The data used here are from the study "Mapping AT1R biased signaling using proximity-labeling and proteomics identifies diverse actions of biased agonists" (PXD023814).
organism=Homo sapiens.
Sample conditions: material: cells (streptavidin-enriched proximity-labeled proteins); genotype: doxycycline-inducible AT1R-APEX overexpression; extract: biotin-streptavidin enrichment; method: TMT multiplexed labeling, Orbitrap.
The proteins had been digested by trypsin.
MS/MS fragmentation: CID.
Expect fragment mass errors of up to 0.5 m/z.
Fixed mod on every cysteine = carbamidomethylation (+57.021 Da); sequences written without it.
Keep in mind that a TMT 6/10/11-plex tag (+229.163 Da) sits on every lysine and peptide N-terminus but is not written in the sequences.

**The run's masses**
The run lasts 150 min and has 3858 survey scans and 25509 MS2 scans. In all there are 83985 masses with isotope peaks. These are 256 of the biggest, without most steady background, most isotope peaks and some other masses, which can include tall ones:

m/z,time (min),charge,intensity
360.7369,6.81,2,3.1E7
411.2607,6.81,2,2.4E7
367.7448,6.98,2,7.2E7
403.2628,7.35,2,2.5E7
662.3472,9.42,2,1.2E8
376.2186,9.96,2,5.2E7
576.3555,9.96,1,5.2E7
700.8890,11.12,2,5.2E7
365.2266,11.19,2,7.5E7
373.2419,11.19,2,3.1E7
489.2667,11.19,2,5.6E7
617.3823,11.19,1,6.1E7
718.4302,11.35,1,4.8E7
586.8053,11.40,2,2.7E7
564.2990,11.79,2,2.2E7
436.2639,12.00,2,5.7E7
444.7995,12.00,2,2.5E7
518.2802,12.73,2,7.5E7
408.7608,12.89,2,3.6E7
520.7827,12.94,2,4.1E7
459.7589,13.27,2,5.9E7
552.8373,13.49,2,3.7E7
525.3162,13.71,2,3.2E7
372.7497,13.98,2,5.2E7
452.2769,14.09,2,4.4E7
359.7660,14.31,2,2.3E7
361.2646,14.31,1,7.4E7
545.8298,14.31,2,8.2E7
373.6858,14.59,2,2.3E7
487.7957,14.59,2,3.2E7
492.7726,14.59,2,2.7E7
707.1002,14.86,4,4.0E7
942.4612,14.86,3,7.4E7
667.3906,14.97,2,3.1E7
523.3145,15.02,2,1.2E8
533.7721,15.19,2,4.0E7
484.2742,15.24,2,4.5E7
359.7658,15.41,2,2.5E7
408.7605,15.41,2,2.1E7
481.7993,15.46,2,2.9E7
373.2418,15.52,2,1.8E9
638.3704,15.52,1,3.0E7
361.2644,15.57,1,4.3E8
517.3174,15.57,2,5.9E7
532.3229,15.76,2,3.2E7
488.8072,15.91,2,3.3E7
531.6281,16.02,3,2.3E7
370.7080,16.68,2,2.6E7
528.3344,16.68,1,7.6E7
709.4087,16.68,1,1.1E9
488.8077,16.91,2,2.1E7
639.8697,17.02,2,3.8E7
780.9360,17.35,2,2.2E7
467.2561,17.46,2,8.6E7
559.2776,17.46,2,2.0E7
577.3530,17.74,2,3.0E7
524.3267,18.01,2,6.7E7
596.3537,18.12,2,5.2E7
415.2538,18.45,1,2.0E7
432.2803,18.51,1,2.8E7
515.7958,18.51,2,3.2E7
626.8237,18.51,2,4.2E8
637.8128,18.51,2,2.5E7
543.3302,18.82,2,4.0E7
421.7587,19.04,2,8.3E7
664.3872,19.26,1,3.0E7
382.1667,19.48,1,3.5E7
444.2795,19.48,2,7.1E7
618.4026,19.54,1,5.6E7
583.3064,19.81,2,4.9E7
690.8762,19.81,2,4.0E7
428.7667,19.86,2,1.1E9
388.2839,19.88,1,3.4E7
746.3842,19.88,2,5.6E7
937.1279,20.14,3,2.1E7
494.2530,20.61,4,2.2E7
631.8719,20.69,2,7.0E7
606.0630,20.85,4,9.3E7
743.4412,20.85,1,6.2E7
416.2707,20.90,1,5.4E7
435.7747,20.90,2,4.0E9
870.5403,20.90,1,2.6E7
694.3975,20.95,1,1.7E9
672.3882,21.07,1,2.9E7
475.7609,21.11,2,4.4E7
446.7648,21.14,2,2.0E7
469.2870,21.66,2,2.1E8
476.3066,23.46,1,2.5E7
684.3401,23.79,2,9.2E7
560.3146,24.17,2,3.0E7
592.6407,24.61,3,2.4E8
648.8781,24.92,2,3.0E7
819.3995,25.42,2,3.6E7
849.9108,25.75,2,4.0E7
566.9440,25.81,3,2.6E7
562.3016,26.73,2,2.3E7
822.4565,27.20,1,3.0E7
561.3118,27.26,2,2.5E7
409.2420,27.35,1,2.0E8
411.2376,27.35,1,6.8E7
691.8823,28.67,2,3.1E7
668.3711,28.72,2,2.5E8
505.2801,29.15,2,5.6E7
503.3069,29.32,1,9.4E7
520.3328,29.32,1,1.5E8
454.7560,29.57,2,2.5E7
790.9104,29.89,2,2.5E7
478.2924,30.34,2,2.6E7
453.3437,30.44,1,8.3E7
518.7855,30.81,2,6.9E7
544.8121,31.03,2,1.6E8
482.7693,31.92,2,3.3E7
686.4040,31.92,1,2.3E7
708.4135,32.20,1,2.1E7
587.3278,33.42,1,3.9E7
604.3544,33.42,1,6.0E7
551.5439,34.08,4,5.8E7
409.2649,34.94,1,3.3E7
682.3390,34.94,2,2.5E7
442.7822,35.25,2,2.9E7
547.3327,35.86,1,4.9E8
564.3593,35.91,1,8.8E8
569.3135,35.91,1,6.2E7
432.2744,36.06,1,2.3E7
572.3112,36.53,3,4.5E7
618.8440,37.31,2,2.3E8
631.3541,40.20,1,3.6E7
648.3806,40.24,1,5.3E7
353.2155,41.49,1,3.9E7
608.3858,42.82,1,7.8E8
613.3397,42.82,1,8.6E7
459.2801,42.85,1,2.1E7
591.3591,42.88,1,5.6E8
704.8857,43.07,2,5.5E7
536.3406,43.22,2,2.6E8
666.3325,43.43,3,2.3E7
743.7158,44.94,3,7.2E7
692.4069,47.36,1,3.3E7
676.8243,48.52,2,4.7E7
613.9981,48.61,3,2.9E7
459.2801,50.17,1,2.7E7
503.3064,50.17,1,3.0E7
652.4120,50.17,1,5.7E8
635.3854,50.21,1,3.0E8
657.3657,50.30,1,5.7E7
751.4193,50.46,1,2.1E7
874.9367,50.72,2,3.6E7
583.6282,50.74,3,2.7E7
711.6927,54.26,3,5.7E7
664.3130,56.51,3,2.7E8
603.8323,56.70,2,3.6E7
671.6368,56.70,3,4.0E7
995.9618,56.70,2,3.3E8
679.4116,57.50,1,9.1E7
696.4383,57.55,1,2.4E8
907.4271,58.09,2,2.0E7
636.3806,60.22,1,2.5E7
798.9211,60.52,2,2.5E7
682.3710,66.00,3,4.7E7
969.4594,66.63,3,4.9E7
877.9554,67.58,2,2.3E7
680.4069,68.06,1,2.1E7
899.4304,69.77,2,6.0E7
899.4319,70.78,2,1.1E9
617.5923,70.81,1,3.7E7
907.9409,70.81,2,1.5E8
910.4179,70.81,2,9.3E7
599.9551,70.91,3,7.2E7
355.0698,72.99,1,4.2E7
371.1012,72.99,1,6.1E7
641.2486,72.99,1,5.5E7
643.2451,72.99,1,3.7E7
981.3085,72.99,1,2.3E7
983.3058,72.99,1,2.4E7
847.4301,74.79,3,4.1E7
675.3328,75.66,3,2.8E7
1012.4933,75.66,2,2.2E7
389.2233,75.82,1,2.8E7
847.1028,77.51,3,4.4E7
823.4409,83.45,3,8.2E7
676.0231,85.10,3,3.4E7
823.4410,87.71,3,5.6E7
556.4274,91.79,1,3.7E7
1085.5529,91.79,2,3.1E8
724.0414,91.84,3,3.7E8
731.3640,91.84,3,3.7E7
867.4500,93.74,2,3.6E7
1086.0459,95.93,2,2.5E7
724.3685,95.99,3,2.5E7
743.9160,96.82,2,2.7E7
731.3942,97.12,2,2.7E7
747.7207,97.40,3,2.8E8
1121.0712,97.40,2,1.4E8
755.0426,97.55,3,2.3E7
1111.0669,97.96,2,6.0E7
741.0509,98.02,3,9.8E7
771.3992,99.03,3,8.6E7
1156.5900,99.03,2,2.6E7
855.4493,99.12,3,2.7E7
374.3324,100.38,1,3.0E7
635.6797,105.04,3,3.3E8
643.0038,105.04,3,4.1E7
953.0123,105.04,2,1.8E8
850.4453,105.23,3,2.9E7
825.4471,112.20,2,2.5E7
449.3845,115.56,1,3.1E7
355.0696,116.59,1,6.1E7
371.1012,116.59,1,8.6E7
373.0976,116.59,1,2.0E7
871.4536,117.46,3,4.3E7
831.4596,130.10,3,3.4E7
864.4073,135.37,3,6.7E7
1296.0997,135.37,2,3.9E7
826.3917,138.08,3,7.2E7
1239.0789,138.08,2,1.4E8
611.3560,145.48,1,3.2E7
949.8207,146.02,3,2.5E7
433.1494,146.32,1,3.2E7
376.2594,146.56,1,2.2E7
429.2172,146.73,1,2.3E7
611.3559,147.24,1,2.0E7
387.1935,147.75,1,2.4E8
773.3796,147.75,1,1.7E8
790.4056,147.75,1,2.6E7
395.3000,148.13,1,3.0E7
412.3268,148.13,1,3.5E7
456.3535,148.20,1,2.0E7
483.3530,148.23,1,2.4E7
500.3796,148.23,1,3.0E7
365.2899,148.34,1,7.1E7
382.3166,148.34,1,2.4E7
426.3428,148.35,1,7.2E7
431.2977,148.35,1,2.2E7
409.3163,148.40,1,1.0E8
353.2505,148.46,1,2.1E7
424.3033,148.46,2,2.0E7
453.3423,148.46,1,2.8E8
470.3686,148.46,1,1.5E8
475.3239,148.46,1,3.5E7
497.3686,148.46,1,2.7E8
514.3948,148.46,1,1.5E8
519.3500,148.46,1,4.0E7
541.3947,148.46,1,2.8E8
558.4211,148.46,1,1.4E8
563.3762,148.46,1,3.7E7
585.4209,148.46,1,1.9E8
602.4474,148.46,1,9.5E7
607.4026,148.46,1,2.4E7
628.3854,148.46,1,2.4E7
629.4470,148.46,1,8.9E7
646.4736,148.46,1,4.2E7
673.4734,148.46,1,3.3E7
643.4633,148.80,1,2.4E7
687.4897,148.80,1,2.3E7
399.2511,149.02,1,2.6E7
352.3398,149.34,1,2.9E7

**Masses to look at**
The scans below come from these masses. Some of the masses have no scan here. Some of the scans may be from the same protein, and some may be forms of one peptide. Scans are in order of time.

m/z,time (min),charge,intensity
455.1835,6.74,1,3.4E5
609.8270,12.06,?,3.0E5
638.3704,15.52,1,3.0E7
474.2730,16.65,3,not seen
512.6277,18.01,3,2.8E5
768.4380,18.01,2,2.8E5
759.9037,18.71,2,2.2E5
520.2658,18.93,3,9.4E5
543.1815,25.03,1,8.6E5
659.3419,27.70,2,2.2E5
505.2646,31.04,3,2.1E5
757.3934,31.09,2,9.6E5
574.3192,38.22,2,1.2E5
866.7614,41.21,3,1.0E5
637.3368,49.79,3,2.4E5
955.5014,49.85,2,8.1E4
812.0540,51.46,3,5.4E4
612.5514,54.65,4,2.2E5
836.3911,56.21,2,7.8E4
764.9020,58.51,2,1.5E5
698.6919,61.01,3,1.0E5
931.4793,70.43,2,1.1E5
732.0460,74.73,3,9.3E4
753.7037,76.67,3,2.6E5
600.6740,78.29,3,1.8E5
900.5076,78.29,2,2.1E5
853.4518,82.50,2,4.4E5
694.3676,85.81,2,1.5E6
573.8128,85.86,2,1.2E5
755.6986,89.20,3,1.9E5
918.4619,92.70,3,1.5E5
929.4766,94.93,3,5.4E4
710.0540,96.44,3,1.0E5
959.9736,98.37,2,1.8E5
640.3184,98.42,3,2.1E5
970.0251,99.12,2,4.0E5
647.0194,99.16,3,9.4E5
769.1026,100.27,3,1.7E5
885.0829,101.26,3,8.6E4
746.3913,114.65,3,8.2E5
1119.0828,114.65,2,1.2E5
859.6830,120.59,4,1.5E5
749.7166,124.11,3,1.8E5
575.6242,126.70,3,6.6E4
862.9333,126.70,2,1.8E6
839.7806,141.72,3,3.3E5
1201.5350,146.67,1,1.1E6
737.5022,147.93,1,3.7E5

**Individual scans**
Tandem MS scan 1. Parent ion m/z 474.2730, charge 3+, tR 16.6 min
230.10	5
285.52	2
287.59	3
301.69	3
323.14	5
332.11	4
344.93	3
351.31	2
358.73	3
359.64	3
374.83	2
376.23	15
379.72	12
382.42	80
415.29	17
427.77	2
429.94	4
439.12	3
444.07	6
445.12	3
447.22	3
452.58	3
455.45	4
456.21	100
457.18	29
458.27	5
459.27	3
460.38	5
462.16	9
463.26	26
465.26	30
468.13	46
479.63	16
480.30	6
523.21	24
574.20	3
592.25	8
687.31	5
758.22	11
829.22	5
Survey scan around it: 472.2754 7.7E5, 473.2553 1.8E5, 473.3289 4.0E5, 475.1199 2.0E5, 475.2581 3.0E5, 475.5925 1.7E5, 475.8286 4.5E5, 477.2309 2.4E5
Plausible peptides:
1) EQSLAAESK (prob. 99%)
Protein: Kinesin-like protein KIF11 (KIF11, P52732)
What each peak is: [(332.11, "y4 2+"), (376.23, "y1"), (379.72, "b5 2+"), (415.29, "b6 2+ or y6-H2O 2+"), (463.26, "y2"), (479.63, "b7 2+"), (574.20, "b3"), (592.25, "y3"), (687.31, "b4"), (758.22, "b5")]

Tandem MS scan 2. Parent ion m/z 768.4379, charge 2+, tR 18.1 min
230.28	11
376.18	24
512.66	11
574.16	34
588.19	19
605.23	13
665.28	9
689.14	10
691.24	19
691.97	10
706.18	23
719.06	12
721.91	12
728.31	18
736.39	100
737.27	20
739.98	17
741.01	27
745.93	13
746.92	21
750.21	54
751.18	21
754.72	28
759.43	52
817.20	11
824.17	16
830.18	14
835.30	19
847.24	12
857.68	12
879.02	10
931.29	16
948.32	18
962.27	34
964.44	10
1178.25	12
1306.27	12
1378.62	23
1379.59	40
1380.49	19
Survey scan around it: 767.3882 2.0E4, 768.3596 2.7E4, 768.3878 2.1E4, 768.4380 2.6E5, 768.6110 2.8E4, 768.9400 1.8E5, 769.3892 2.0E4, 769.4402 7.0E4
Plausible peptides:
1) TQELETTQK (prob. 99%)
Protein: Kinesin-like protein KIF11 (KIF11, P52732)
What each peak is: [(376.18, "y1"), (588.19, "b3"), (605.23, "y3"), (689.14, "y4-NH3"), (706.18, "y4"), (759.43, "precursor-H2O 2+"), (817.20, "y5-H2O"), (830.18, "b5"), (835.30, "y5"), (931.29, "b6"), (948.32, "y6")]

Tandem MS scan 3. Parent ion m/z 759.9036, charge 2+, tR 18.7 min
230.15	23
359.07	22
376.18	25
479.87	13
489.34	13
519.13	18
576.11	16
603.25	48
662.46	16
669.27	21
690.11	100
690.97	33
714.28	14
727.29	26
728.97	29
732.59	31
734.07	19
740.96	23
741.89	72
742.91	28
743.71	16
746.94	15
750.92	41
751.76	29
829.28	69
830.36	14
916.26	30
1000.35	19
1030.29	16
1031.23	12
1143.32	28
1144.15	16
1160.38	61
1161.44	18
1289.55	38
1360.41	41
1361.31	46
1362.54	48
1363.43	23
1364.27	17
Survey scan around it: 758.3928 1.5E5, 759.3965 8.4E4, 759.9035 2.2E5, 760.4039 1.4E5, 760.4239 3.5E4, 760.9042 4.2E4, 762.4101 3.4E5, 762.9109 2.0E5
Plausible peptides:
1) ECGNPENLK (prob. 99%)
Protein: LEM domain-containing protein 2 (LEMD2, Q8NC56)
What each peak is: [(359.07, "b1"), (376.18, "y1"), (489.34, "y2"), (519.13, "b2"), (576.11, "b3"), (603.25, "y3"), (690.11, "b4"), (690.97, "b4 iso1"), (714.28, "y4-H2O"), (732.59, "y4"), (750.92, "precursor-H2O 2+"), (829.28, "y5"), (830.36, "y5 iso1"), (916.26, "b6"), (1000.35, "y7"), (1030.29, "b7"), (1031.23, "b7 iso1"), (1143.32, "b8"), (1144.15, "b8 iso1"), (1160.38, "y8"), (1161.44, "y8 iso1")]

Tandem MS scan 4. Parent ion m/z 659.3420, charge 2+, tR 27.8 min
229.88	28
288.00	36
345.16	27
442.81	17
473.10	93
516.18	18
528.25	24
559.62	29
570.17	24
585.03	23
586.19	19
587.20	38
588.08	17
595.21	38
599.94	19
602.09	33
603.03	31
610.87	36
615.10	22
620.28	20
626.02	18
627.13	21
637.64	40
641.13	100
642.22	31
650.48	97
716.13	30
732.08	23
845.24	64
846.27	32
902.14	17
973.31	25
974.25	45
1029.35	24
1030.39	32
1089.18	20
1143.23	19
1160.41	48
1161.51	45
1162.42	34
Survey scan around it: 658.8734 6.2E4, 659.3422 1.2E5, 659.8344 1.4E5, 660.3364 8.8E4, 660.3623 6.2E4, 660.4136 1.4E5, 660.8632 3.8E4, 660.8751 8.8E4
Plausible peptides:
1) DAWQDNALR (prob. 99%)
Protein: Microtubule-actin cross-linking factor 1, isoforms 1/2/3/4/5 (MACF1, Q9UPN3)
What each peak is: [(288.00, "y2"), (345.16, "b1"), (442.81, "y7-H2O 2+"), (473.10, "y4"), (570.17, "y5-H2O"), (602.09, "b3"), (650.48, "precursor-H2O 2+"), (716.13, "y6"), (845.24, "b5"), (846.27, "b5 iso1"), (902.14, "y7"), (973.31, "y8"), (1030.39, "b7"), (1143.23, "b8")]

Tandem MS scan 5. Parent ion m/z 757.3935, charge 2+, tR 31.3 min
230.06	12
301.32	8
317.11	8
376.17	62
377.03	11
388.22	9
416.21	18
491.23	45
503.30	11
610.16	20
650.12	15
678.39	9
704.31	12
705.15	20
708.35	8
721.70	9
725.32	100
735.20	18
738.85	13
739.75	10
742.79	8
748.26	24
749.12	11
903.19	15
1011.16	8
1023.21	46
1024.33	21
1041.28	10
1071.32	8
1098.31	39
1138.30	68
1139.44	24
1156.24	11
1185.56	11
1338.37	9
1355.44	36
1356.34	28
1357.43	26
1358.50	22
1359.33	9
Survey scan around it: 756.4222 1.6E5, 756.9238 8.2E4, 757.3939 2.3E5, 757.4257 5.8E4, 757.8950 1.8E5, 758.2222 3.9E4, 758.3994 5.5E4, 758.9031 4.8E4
Plausible peptides:
1) SVSFEEDDK (prob. 99%)
Protein: Transmembrane 9 superfamily member 2 (TM9SF2, Q99805)
What each peak is: [(317.11, "b1"), (376.17, "y1"), (377.03, "y1 iso1"), (388.22, "a2"), (416.21, "b2"), (491.23, "y2"), (503.30, "b3"), (650.12, "b4"), (735.20, "y4"), (748.26, "precursor-H2O 2+"), (1011.16, "y6"), (1023.21, "b7"), (1024.33, "b7 iso1"), (1098.31, "y7"), (1138.30, "b8"), (1139.44, "b8 iso1")]

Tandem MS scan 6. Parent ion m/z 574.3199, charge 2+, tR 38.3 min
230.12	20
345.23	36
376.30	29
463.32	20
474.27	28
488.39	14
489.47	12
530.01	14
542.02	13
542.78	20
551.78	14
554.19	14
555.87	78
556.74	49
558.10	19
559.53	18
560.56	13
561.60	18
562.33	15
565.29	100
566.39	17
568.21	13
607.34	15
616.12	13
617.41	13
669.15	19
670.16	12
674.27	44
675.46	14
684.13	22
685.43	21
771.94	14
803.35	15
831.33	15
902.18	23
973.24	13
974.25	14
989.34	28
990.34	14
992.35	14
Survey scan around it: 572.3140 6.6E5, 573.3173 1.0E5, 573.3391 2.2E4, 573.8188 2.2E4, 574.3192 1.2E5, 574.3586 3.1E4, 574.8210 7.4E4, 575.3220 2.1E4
Plausible peptides:
1) DEPLFAAR (prob. 99%)
Protein: Inositol 1,4,5-trisphosphate-gated calcium channel ITPR2 (ITPR2, Q14571)
What each peak is: [(345.23, "b1"), (474.27, "b2"), (565.29, "precursor-H2O 2+"), (674.27, "y6"), (675.46, "y6 iso1"), (684.13, "b4"), (803.35, "y7"), (831.33, "b5"), (973.24, "b7")]

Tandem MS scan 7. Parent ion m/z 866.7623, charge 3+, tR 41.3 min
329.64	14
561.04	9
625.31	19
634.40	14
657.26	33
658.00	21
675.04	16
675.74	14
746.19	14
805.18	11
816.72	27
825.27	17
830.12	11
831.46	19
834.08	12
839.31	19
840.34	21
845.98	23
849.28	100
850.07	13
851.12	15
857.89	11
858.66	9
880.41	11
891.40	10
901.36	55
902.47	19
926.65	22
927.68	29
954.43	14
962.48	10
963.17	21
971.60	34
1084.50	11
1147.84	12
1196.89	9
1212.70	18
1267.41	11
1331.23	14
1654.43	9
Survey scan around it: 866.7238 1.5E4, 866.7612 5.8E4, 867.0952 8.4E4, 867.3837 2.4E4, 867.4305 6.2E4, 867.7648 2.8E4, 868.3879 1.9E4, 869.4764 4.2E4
Plausible peptides:
1) VLSQPM[+15.9949]PPTAGEAEQAADQQER (prob. 90%)
Protein: Hsp70-binding protein 1 (HSPBP1, Q9NZL4)
What each peak is: [(634.40, "b10 2+"), (657.26, "b4"), (658.00, "y5-NH3 or y12-NH3 2+"), (675.04, "y5"), (746.19, "y6"), (840.34, "y16-H2O 2+"), (849.28, "y16 2+"), (891.40, "b15 2+"), (901.36, "b6"), (902.47, "b6 iso1"), (926.65, "b16 2+"), (962.48, "b17 2+ or y18-H2O 2+"), (971.60, "y18 2+"), (1084.50, "b19 2+"), (1147.84, "b20 2+"), (1212.70, "b21 2+"), (1267.41, "b10"), (1331.23, "y12")]

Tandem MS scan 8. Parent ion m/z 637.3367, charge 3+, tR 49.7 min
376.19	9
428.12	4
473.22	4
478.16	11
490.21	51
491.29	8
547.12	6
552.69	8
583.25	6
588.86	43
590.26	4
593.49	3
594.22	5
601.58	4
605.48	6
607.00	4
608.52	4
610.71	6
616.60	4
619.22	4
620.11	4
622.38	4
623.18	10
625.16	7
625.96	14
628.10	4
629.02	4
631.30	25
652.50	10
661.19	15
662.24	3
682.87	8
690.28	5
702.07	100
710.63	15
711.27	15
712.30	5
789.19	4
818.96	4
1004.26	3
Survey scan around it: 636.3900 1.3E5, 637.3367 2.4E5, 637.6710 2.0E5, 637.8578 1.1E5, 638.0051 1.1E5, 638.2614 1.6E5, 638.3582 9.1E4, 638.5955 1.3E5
Plausible peptides:
1) DGLCLSESETVNK (prob. 90%)
Protein: Ankyrin repeat and LEM domain-containing protein 2 (ANKLE2, Q86XL3)
What each peak is: [(376.19, "y1"), (473.22, "y2-NH3"), (490.21, "y2"), (491.29, "y2 iso1"), (552.69, "y8-H2O 2+"), (610.71, "b9 2+"), (631.30, "precursor-H2O 3+"), (652.50, "b10-H2O 2+"), (661.19, "b10 2+"), (690.28, "y4"), (702.07, "b11-H2O 2+"), (710.63, "b11 2+")]

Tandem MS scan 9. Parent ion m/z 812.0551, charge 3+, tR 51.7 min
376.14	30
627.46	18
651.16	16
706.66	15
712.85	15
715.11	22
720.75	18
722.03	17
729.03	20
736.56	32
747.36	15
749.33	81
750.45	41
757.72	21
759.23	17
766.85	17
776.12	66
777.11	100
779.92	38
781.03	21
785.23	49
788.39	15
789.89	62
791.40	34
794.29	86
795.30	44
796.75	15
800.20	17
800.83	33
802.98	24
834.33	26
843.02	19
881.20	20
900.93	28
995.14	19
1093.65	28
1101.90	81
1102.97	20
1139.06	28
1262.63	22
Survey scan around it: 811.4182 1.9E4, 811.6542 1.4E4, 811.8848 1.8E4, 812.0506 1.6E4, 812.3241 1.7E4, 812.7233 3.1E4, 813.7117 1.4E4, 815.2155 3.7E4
Plausible peptides:
1) SQSTTFNPDDM[+15.9949]SEPEFK (prob. 90%)
Protein: Liprin-beta-1 (PPFIBP1, Q86W92)
What each peak is: [(376.14, "y1"), (720.75, "y10 2+"), (749.33, "y4"), (750.45, "y4 iso1"), (777.11, "y11 2+"), (834.33, "b13-H2O 2+")]

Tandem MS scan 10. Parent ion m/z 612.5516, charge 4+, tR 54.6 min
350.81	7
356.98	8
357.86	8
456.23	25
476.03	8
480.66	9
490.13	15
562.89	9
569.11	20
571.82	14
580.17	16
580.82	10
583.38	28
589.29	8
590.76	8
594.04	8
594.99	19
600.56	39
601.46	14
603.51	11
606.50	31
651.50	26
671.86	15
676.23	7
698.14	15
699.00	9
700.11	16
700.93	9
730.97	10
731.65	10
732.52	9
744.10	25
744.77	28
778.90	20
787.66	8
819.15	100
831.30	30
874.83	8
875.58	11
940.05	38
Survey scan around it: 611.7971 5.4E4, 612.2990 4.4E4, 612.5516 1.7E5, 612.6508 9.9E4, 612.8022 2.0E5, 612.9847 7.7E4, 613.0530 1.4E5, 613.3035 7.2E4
Plausible peptides:
1) VAYHPYPEDYGDIEIGSHR (prob. 99%)
Protein: Insulin receptor substrate 2 (IRS2, Q9Y4H2)
What each peak is: [(350.81, "b4 2+"), (456.23, "y4"), (480.66, "b6 2+"), (569.11, "y5"), (583.38, "y15 3+"), (594.04, "b8 2+"), (651.50, "b9 2+"), (698.14, "y6"), (699.00, "y6 iso1"), (700.11, "b4"), (700.93, "b4 iso1"), (744.10, "y13 2+"), (819.15, "b12 2+"), (874.83, "y15 2+"), (875.58, "b13 2+"), (940.05, "b14 2+")]

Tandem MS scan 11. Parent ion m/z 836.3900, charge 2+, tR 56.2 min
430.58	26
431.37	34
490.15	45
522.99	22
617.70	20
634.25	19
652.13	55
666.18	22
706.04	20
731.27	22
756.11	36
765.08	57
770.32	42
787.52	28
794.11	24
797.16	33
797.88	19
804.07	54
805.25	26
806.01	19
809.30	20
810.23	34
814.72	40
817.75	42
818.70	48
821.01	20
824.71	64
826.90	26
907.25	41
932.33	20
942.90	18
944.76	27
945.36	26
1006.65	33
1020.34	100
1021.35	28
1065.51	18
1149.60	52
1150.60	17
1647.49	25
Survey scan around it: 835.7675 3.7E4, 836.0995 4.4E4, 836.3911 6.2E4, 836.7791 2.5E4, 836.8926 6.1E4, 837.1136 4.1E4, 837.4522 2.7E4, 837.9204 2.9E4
Plausible peptides:
1) SDYAQLLEDM[+15.9949]QN (prob. 80%)
2) none of these (prob. 20%)
Protein: V-type proton ATPase catalytic subunit A (ATP6V1A, P38606), if the peptide is right
What each peak is: [(522.99, "y4"), (652.13, "y5"), (666.18, "b4"), (765.08, "y6"), (794.11, "b5"), (907.25, "b6"), (1006.65, "y8"), (1020.34, "b7"), (1021.35, "b7 iso1"), (1149.60, "b8"), (1150.60, "b8 iso1")]

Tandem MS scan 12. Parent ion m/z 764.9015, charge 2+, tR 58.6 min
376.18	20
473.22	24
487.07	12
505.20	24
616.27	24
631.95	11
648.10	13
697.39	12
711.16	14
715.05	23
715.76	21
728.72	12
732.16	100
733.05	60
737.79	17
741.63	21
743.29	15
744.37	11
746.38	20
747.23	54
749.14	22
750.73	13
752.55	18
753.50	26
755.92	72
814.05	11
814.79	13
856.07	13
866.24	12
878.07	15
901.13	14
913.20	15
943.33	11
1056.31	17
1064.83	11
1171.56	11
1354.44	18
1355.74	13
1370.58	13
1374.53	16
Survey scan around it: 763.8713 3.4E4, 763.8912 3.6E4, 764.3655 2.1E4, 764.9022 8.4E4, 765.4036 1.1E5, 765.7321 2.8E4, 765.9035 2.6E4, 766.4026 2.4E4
Plausible peptides:
1) QEEVWPALGDR (prob. 98%)
Protein: Huntingtin (HTT, P42858)
What each peak is: [(487.07, "b2"), (616.27, "b3"), (715.05, "b4"), (755.92, "precursor-H2O 2+"), (814.05, "y7"), (901.13, "b5"), (913.20, "y8"), (1171.56, "y10"), (1354.44, "b10")]

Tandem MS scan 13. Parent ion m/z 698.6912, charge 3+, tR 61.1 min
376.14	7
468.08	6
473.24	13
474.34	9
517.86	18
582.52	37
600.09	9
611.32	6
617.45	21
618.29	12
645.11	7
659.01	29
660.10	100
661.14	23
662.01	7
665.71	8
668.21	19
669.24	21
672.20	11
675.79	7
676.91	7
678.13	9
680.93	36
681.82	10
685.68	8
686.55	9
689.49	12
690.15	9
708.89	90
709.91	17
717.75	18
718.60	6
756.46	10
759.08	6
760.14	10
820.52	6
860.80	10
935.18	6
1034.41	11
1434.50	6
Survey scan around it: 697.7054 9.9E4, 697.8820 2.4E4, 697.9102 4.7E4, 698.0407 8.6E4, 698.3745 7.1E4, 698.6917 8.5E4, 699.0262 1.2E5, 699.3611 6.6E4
Plausible peptides:
1) SSTVSEDVEATVPM[+15.9949]LQR (prob. 90%)
Protein: Volume-regulated anion channel subunit LRRC8A (LRRC8A, Q8IWT6)
What each peak is: [(376.14, "a2"), (517.86, "b8 2+"), (582.52, "b9 2+"), (660.10, "y5"), (661.14, "y5 iso1"), (668.21, "b11 2+"), (708.89, "b12-H2O 2+"), (717.75, "b12 2+"), (820.52, "b6"), (935.18, "b7"), (1034.41, "b8"), (1434.50, "b12")]

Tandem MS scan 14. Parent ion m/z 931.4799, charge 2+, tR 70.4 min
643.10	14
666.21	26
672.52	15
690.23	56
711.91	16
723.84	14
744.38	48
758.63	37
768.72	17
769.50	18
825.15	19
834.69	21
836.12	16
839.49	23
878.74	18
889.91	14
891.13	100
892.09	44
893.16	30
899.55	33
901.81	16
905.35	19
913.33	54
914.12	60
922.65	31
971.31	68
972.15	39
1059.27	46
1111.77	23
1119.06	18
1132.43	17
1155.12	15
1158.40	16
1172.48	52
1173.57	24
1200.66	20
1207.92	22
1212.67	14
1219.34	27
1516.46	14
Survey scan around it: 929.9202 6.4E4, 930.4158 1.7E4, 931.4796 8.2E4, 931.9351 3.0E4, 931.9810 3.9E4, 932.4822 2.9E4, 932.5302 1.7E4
Plausible peptides:
1) EQGVTFPAIGSQAAEQ (prob. 50%)
2) none of these (prob. 50%)
Protein: Signal transducing adapter molecule 1 (STAM, Q92783), if the peptide is right
What each peak is: [(643.10, "b4"), (690.23, "y7"), (744.38, "b5"), (891.13, "b6"), (892.09, "b6 iso1"), (922.65, "precursor-H2O 2+"), (971.31, "y10"), (972.15, "y10 iso1"), (1059.27, "b8"), (1172.48, "b9"), (1173.57, "b9 iso1"), (1219.34, "y12")]

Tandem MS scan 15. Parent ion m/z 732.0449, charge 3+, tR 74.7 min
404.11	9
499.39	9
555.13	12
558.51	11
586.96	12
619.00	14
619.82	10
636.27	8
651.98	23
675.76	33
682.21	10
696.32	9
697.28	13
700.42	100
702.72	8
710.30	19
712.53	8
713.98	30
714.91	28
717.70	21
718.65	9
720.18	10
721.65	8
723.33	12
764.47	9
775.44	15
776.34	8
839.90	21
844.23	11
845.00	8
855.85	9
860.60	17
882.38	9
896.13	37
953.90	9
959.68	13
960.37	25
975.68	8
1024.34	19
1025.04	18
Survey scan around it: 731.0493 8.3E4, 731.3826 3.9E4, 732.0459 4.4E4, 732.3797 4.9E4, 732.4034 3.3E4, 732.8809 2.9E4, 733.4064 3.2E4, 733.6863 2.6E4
Plausible peptides:
1) LHEEEIQELQAQIQEQ (prob. 99%)
Protein: Vimentin (VIM, P08670)
What each peak is: [(404.11, "y3"), (555.13, "b7 2+"), (675.76, "b9 2+"), (775.44, "b11 2+"), (839.90, "b12 2+"), (844.23, "y7"), (896.13, "b13 2+"), (960.37, "b14 2+")]

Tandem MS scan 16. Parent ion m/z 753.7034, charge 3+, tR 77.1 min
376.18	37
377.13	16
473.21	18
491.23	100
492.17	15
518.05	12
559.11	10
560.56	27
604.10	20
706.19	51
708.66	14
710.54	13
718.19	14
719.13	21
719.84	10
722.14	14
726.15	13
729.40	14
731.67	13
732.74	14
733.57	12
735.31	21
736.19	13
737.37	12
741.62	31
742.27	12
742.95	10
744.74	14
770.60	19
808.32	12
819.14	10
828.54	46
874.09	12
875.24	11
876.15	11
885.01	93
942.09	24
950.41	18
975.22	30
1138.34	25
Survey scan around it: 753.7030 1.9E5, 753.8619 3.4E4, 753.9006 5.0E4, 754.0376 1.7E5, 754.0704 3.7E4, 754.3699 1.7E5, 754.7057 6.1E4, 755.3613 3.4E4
Plausible peptides:
1) DDVM[+15.9949]PATYCEIDLDK (prob. 99%)
Protein: Transmembrane 9 superfamily member 3 (TM9SF3, Q9HD45)
What each peak is: [(376.18, "y1"), (473.21, "y2-H2O"), (491.23, "y2"), (492.17, "y2 iso1"), (559.11, "b3"), (604.10, "y3"), (706.19, "b4"), (719.13, "y4"), (770.60, "b11 2+"), (819.14, "b12-H2O 2+"), (828.54, "b12 2+"), (874.09, "b6"), (885.01, "b13 2+"), (975.22, "b7"), (1138.34, "b8")]

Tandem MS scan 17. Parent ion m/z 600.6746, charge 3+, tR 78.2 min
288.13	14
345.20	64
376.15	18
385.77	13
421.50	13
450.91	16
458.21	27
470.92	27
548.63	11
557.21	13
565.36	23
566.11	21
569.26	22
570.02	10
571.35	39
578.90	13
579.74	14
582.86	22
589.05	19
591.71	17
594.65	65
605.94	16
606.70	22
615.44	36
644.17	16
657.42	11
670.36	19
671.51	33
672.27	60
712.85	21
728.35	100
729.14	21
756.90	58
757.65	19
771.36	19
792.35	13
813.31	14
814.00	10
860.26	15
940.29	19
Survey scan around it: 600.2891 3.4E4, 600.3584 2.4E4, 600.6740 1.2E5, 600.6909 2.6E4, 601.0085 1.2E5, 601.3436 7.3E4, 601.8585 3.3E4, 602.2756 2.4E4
Plausible peptides:
1) AAVGENEETVIIGLR (prob. 99%)
Protein: Metal transporter CNNM2 (CNNM2, Q9H8M5)
What each peak is: [(288.13, "y2"), (345.20, "y3"), (450.91, "y8 2+ or b7 2+"), (458.21, "y4"), (571.35, "y5"), (594.65, "precursor-H2O 3+"), (615.44, "b10 2+"), (657.42, "b5"), (670.36, "y6"), (672.27, "b11 2+"), (728.35, "b12 2+"), (756.90, "b13 2+"), (771.36, "b6 or y7"), (813.31, "b14 2+")]

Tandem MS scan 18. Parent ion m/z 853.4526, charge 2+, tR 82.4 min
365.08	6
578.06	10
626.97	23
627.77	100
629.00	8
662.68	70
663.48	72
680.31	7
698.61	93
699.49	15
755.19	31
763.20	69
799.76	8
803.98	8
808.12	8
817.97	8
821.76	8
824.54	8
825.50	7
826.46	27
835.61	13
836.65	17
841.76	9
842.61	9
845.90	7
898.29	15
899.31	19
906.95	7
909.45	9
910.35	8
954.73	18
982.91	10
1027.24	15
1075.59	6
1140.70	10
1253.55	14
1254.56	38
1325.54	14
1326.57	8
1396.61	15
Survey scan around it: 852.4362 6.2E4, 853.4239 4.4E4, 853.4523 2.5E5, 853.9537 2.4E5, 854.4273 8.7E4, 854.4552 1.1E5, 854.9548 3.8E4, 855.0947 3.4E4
Plausible peptides:
1) ELAQQVQQVAAEY (prob. 80%)
2) none of these (prob. 20%)
Protein: Probable ATP-dependent RNA helicase DDX5 (DDX5, P17844), if the peptide is right
What each peak is: [(365.08, "y3-NH3"), (680.31, "y6"), (898.29, "b6"), (1253.55, "b9")]

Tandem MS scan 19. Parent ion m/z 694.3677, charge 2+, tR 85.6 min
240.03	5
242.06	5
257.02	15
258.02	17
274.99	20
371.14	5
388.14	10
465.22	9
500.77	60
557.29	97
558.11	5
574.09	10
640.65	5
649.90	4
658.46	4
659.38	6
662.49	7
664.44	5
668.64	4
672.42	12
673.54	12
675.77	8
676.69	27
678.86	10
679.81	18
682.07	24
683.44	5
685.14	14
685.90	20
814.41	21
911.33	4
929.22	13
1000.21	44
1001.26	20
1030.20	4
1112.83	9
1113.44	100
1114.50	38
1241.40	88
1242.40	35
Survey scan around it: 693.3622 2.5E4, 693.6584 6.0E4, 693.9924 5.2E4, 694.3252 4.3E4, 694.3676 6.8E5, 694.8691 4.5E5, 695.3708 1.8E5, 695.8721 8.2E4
Plausible peptides:
1) LNDLEDALQQ (prob. 99%)
Protein: Keratin, type II cytoskeletal 1 (KRT1, P04264) (or a close relative), a common contaminant
What each peak is: [(257.02, "y2-H2O"), (258.02, "y2-NH3"), (274.99, "y2"), (371.14, "y3-NH3"), (388.14, "y3"), (574.09, "y5"), (814.41, "b5"), (911.33, "b6-H2O"), (929.22, "b6"), (1000.21, "b7"), (1001.26, "b7 iso1"), (1113.44, "b8"), (1114.50, "b8 iso1"), (1241.40, "b9"), (1242.40, "b9 iso1")]

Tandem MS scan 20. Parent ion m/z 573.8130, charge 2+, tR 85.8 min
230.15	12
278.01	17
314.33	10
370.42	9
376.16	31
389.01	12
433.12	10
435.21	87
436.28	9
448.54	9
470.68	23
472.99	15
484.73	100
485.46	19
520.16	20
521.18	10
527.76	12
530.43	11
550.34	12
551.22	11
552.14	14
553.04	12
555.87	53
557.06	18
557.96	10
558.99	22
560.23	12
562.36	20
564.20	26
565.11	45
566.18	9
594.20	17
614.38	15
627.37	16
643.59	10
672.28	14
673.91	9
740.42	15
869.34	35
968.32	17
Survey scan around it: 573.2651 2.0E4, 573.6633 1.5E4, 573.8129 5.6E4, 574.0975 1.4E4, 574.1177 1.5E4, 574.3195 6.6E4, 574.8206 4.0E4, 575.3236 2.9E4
Plausible peptides:
1) IFHLEVC (prob. 80%)
2) none of these (prob. 20%)
Protein: Signal transducing adapter molecule 1 (STAM, Q92783) (or a close relative), if the peptide is right
What each peak is: [(278.01, "y2"), (389.01, "y3-H2O"), (435.21, "b5 2+"), (484.73, "b6 2+"), (520.16, "y4"), (565.11, "precursor-H2O 2+"), (627.37, "b3"), (740.42, "b4"), (869.34, "b5"), (968.32, "b6")]

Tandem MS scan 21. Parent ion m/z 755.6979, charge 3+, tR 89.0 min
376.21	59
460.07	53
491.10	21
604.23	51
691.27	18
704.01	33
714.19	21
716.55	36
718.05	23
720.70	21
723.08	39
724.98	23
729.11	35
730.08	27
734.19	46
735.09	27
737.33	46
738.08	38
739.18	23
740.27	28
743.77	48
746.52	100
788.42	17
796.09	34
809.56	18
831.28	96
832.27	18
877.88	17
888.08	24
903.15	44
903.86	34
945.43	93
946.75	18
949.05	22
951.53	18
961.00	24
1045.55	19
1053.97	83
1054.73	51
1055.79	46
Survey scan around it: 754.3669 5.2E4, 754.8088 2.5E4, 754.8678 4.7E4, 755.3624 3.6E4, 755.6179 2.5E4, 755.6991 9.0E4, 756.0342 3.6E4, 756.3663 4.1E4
Against scan 16, this peptide measures about 5.98 Da heavier. Shared peaks include that scan's y1, y2 and y3. Shifted by that mass, divided by the ion's charge: that scan's b12 2+ to 831.28, b13 2+ to 888.08.
Plausible peptides:
1) DDVMPATYCEIDLDK and a sodium ion in place of a proton (+21.982 Da), position not fixed by the fragments (prob. 90%)
Protein: Transmembrane 9 superfamily member 3 (TM9SF3, Q9HD45)
What each peak is: [(376.21, "y1"), (460.07, "b2"), (491.10, "y2"), (604.23, "y3"), (704.01, "y9 2+"), (740.27, "y10 2+"), (788.42, "y11 2+"), (831.28, "b12 2+"), (888.08, "b13 2+"), (903.15, "y13 2+"), (945.43, "b14 2+"), (961.00, "y14 2+")]

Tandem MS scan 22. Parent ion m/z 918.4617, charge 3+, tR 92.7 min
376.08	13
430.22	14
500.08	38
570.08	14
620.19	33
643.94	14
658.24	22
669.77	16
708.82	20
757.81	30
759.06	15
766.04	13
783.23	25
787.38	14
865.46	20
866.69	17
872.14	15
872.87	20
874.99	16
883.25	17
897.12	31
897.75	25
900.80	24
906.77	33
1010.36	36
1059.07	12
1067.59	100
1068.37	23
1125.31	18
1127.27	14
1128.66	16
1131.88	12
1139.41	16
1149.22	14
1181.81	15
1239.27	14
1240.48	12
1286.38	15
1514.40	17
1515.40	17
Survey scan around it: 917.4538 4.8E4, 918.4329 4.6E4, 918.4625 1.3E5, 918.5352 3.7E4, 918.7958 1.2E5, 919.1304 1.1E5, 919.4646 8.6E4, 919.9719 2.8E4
Plausible peptides:
1) AQAPGNLEEFEVNDLNYEDK (prob. 99%)
Protein: Separin (ESPL1, Q14674)
What each peak is: [(376.08, "y1"), (500.08, "b3"), (620.19, "y3"), (643.94, "b10 2+"), (669.77, "y9 2+"), (708.82, "b11 2+"), (757.81, "b12 2+"), (783.23, "y4"), (872.14, "y12 2+ or b14 2+"), (897.12, "y5"), (1010.36, "y6 or b8"), (1067.59, "b17 2+"), (1125.31, "y7"), (1127.27, "y17 2+"), (1131.88, "b18 2+"), (1139.41, "b9"), (1286.38, "b10")]

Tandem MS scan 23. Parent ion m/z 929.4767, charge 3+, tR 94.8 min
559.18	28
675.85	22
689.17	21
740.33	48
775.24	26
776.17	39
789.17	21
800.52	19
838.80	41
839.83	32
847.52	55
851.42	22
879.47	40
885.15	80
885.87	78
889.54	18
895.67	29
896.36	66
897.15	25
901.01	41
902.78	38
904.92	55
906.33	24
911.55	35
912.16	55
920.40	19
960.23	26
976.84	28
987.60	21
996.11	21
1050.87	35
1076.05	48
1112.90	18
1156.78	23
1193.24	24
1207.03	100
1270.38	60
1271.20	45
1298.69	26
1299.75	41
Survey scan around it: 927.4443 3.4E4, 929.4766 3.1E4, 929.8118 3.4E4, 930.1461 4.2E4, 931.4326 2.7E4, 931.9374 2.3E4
Against scan 15, the neutral mass is about 592.30 Da heavier. Shared peaks include scan 15's b9 2+, b13 2+ and b14 2+.
Plausible peptides:
1) LHEEEIQELQAQIQEQHVQID (prob. 50%)
2) none of these (prob. 50%)
Protein: Vimentin (VIM, P08670), if the peptide is right
What each peak is: [(675.85, "b9 2+"), (740.33, "b10 2+"), (775.24, "y13 2+ or b11 2+"), (847.52, "b19 3+"), (851.42, "y7-NH3"), (885.15, "b20 3+"), (896.36, "b13 2+"), (960.23, "b14 2+"), (1207.03, "b18 2+")]

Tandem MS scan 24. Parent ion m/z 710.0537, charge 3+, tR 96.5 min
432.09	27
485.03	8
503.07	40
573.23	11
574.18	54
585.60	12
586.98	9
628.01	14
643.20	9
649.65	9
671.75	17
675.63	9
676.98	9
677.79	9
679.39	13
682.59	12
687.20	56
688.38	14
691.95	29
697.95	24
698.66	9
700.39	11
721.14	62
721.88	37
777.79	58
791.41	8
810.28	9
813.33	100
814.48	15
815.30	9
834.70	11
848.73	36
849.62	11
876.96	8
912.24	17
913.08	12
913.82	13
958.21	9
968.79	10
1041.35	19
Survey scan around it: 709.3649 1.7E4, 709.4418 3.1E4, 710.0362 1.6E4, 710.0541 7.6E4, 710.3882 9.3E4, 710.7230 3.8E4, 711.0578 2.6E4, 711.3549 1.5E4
Plausible peptides:
1) LQLQSIEEGDVLAAEQR (prob. 90%)
Protein: G-protein coupled receptor 161 (GPR161, Q8N6U8)
What each peak is: [(432.09, "y3"), (503.07, "y4"), (574.18, "y5"), (585.60, "b8 2+"), (671.75, "b10 2+"), (687.20, "y6"), (688.38, "y6 iso1"), (721.14, "b11 2+"), (777.79, "b12 2+"), (813.33, "b13 2+"), (848.73, "b14 2+"), (913.82, "b15 2+"), (958.21, "y9")]

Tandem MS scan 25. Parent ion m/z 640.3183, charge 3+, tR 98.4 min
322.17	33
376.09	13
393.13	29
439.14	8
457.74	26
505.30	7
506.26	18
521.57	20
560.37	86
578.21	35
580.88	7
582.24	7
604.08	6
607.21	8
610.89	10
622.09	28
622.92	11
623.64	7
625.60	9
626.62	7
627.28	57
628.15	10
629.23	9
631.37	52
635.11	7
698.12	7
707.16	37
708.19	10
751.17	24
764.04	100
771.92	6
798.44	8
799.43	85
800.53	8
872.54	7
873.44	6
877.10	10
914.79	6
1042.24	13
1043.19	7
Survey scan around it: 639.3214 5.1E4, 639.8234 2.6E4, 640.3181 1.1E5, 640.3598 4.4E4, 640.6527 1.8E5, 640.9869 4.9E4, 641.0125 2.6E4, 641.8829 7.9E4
Plausible peptides:
1) DENYYQLEELAFR (prob. 99%)
Protein: Microtubule-actin cross-linking factor 1, isoforms 1/2/3/4/5 (MACF1, Q9UPN3)
What each peak is: [(322.17, "y2"), (376.09, "y3-NH3 or b4 2+"), (393.13, "y3"), (439.14, "y7 2+"), (457.74, "b5 2+"), (506.26, "y4"), (521.57, "b6 2+"), (560.37, "a3"), (578.21, "b7 2+"), (635.11, "y5"), (698.12, "b9-H2O 2+"), (707.16, "b9 2+"), (751.17, "b4"), (764.04, "b10 2+ or y6"), (799.43, "b11 2+"), (877.10, "y7"), (1042.24, "b6"), (1043.19, "b6 iso1")]

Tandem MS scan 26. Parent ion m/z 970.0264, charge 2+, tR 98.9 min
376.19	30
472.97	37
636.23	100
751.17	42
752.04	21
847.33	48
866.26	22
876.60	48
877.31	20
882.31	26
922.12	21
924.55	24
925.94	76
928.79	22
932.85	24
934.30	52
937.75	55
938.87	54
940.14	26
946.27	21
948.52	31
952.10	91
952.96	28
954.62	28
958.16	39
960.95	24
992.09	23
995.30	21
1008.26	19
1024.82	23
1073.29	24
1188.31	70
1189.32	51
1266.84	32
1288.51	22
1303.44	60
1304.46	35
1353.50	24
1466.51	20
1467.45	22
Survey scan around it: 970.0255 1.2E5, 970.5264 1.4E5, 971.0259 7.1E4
Plausible peptides:
1) NEISGTLEDDFLK (prob. 99%)
Protein: Uncharacterized protein NKAPD1 (NKAPD1, Q6ZUT1)
What each peak is: [(376.19, "y1"), (472.97, "b2"), (636.23, "y3"), (751.17, "y4"), (752.04, "y4 iso1"), (866.26, "y5"), (960.95, "precursor-H2O 2+"), (995.30, "y6"), (1073.29, "b8"), (1188.31, "b9"), (1189.32, "b9 iso1"), (1303.44, "b10"), (1304.46, "b10 iso1"), (1353.50, "y10"), (1466.51, "y11"), (1467.45, "y11 iso1")]

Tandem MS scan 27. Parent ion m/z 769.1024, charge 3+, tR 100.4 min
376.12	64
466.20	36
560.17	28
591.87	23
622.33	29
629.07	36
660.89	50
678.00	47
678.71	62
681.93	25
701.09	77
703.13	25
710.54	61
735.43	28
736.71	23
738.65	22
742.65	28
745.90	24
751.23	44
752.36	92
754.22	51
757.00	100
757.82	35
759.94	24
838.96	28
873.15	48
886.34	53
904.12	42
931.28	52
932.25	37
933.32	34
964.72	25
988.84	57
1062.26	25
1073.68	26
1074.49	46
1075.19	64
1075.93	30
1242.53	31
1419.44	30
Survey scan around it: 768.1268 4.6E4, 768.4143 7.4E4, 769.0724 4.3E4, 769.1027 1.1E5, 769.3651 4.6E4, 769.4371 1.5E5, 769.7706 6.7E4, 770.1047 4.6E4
Plausible peptides: unidentified

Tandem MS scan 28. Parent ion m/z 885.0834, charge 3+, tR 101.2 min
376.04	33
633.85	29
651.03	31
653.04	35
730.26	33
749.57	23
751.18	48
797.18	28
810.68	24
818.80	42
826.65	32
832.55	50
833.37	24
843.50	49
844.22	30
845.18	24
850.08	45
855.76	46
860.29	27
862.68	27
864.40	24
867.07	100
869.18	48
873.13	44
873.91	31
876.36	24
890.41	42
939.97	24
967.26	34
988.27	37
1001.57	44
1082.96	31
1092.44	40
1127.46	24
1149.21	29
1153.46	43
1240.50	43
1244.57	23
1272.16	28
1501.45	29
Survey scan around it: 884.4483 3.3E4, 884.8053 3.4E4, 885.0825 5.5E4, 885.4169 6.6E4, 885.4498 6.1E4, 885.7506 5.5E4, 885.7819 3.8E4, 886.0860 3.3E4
Plausible peptides:
1) CPNECPGLDEVWGEEFEK (prob. 85%)
2) none of these (prob. 15%)
Protein: Ribonucleoside-diphosphate reductase large subunit (RRM1, P23921)
What each peak is: [(376.04, "y1"), (730.26, "b4"), (751.18, "b11 2+"), (844.22, "b12 2+"), (890.41, "b5"), (967.26, "y6"), (1001.57, "b15 2+"), (1153.46, "y7")]

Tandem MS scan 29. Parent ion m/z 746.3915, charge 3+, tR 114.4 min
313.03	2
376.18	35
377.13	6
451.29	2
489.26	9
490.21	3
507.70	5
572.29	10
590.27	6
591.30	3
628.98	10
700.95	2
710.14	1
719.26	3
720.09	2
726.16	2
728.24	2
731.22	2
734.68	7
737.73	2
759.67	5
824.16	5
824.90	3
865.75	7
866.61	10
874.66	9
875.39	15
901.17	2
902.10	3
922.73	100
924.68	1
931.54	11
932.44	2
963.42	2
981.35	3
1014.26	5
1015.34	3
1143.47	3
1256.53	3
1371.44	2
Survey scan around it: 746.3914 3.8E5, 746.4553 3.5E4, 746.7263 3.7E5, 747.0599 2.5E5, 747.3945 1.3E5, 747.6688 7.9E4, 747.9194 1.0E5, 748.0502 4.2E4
Plausible peptides:
1) DSNPEEIEIDFETLK (prob. 99%)
Protein: Bromodomain-containing protein 2 (BRD2, P25440)
What each peak is: [(376.18, "y1"), (377.13, "y1 iso1"), (489.26, "y2"), (490.21, "y2 iso1"), (507.70, "b7 2+"), (572.29, "b8 2+ or y3-H2O"), (590.27, "y3"), (591.30, "y3 iso1"), (628.98, "b9 2+"), (719.26, "y4"), (865.75, "b13-H2O 2+"), (875.39, "b13 2+"), (901.17, "b6"), (922.73, "b14-H2O 2+"), (931.54, "b14 2+"), (963.42, "y6-H2O"), (981.35, "y6"), (1014.26, "b7"), (1015.34, "b7 iso1"), (1143.47, "b8"), (1256.53, "b9")]

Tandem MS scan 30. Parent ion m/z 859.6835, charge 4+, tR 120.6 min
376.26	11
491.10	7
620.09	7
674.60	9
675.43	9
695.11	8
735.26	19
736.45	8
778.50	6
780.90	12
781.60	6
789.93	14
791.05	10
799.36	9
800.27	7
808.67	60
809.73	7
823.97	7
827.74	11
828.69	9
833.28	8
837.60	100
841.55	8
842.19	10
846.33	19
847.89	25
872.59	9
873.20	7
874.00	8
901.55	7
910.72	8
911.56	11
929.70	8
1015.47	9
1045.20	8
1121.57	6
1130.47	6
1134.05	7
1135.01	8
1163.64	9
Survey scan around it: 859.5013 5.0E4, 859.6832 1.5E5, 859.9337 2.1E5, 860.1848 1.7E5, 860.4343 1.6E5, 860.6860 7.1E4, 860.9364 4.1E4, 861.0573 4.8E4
Plausible peptides:
1) TVQFSDDVQVETIEPEPEPAFIDEDK (prob. 90%)
Protein: Signal transducing adapter molecule 1 (STAM, Q92783)
What each peak is: [(376.26, "y1"), (491.10, "y2"), (735.26, "y4"), (736.45, "y4 iso1"), (789.93, "b12 2+"), (808.67, "y12 2+"), (837.60, "b13-H2O 2+"), (846.33, "b13 2+"), (873.20, "y13 2+"), (929.70, "y14 2+"), (1121.57, "b8"), (1163.64, "y8")]

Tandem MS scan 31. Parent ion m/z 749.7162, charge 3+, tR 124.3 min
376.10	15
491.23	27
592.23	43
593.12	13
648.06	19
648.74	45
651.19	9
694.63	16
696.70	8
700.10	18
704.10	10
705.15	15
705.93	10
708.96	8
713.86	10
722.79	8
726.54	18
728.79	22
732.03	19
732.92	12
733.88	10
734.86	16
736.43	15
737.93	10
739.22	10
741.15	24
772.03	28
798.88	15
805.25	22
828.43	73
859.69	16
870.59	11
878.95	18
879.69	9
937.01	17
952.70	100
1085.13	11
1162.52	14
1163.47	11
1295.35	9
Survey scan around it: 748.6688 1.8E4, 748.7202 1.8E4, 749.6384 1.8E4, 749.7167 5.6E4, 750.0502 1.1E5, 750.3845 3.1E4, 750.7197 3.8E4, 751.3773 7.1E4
Plausible peptides:
1) FCNPGFPIGCYITDK (prob. 99%)
Protein: Transmembrane 9 superfamily member 2 (TM9SF2, Q99805)
What each peak is: [(376.10, "y1"), (491.23, "y2"), (592.23, "y3"), (593.12, "y3 iso1"), (648.74, "y9 2+"), (651.19, "b3"), (772.03, "b11 2+"), (798.88, "y12 2+"), (805.25, "b5"), (828.43, "b12 2+"), (878.95, "b13 2+"), (1162.52, "b8"), (1163.47, "b8 iso1")]

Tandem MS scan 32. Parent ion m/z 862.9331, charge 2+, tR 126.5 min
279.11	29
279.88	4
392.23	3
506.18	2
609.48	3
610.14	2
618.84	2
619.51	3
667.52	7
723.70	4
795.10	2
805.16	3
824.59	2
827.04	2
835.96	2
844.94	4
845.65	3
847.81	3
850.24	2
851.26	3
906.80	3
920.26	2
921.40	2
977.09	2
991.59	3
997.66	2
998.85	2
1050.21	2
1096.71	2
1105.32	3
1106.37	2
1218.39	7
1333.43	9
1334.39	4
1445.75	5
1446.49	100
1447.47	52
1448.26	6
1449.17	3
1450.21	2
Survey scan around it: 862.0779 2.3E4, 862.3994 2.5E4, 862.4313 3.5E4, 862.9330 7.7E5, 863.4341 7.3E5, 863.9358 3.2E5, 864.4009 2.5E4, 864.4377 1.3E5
Plausible peptides:
1) FEIGEGENLDLPY (prob. 99%)
Protein: Peptidyl-prolyl cis-trans isomerase FKBP4 (FKBP4, Q02790)
What each peak is: [(279.11, "y2"), (392.23, "y3"), (506.18, "b2"), (805.16, "b5"), (1105.32, "b8"), (1218.39, "b9"), (1333.43, "b10"), (1334.39, "b10 iso1"), (1446.49, "b11"), (1447.47, "b11 iso1")]

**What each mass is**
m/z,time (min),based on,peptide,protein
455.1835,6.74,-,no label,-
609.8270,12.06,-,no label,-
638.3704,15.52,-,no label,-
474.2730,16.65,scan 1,EQSLAAESK,KIF11
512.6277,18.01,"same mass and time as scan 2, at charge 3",TQELETTQK,KIF11
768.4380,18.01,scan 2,TQELETTQK,KIF11
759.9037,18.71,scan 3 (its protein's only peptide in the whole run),ECGNPENLK,LEMD2 (rests on one peptide)
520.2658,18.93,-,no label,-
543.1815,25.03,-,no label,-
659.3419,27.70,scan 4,DAWQDNALR,MACF1
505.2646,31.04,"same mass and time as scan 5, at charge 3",SVSFEEDDK,TM9SF2
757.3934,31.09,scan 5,SVSFEEDDK,TM9SF2
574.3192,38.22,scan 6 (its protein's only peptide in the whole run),DEPLFAAR,ITPR2 (rests on one peptide)
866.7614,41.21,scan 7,VLSQPM[+15.9949]PPTAGEAEQAADQQER,HSPBP1
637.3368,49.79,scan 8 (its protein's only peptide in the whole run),DGLCLSESETVNK,ANKLE2 (rests on one peptide)
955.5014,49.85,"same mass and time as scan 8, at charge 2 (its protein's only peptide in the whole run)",DGLCLSESETVNK,ANKLE2 (rests on one peptide)
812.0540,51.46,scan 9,SQSTTFNPDDM[+15.9949]SEPEFK,PPFIBP1
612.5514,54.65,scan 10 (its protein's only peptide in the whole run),VAYHPYPEDYGDIEIGSHR,IRS2 (rests on one peptide)
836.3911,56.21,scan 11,SDYAQLLEDM[+15.9949]QN (uncertain),"ATP6V1A, if the peptide is right"
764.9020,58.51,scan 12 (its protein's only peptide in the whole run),QEEVWPALGDR,HTT (rests on one peptide)
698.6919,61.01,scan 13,SSTVSEDVEATVPM[+15.9949]LQR,LRRC8A
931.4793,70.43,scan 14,EQGVTFPAIGSQAAEQ (only a guess),"STAM, if the peptide is right"
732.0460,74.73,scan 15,LHEEEIQELQAQIQEQ,VIM
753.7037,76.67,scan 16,DDVM[+15.9949]PATYCEIDLDK,TM9SF3
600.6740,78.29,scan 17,AAVGENEETVIIGLR,CNNM2
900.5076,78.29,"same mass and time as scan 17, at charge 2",AAVGENEETVIIGLR,CNNM2
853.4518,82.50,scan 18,ELAQQVQQVAAEY (uncertain),"DDX5, if the peptide is right"
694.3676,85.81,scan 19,LNDLEDALQQ,"KRT1 (or a close relative), a contaminant"
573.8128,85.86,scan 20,IFHLEVC (uncertain),"STAM (or a close relative), if the peptide is right"
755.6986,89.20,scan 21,"DDVMPATYCEIDLDK, carrying a sodium ion in place of a proton (+21.982 Da) at an undetermined site",TM9SF3
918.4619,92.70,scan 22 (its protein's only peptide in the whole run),AQAPGNLEEFEVNDLNYEDK,ESPL1 (rests on one peptide)
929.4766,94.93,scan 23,LHEEEIQELQAQIQEQHVQID (uncertain),"VIM, if the peptide is right"
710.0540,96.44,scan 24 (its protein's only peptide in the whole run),LQLQSIEEGDVLAAEQR,GPR161 (rests on one peptide)
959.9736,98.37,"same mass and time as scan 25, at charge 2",DENYYQLEELAFR,MACF1
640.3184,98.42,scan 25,DENYYQLEELAFR,MACF1
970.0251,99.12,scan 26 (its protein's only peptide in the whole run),NEISGTLEDDFLK,NKAPD1 (rests on one peptide)
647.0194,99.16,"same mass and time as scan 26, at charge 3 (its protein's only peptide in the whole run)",NEISGTLEDDFLK,NKAPD1 (rests on one peptide)
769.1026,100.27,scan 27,no label,-
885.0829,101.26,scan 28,CPNECPGLDEVWGEEFEK,RRM1
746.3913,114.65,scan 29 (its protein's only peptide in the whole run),DSNPEEIEIDFETLK,BRD2 (rests on one peptide)
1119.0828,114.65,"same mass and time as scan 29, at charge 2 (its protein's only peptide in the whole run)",DSNPEEIEIDFETLK,BRD2 (rests on one peptide)
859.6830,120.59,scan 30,TVQFSDDVQVETIEPEPEPAFIDEDK,STAM
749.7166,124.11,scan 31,FCNPGFPIGCYITDK,TM9SF2
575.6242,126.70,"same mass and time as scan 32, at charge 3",FEIGEGENLDLPY,FKBP4
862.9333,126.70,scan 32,FEIGEGENLDLPY,FKBP4
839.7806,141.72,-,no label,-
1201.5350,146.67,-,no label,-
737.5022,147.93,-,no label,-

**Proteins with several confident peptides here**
- Scans 1 and 2: 2 peptides of Kinesin-like protein KIF11 (KIF11, P52732). These scans cover residues 458-466 and 610-618 of its 1056 residues.
- Scans 4 and 25: 2 peptides of Microtubule-actin cross-linking factor 1, isoforms 1/2/3/4/5 (MACF1, Q9UPN3). These scans cover residues 496-508 and 1082-1090 of its 7388 residues.
- Scans 5 and 31: 2 peptides of Transmembrane 9 superfamily member 2 (TM9SF2, Q99805). These scans cover residues 173-187 and 272-280 of its 663 residues.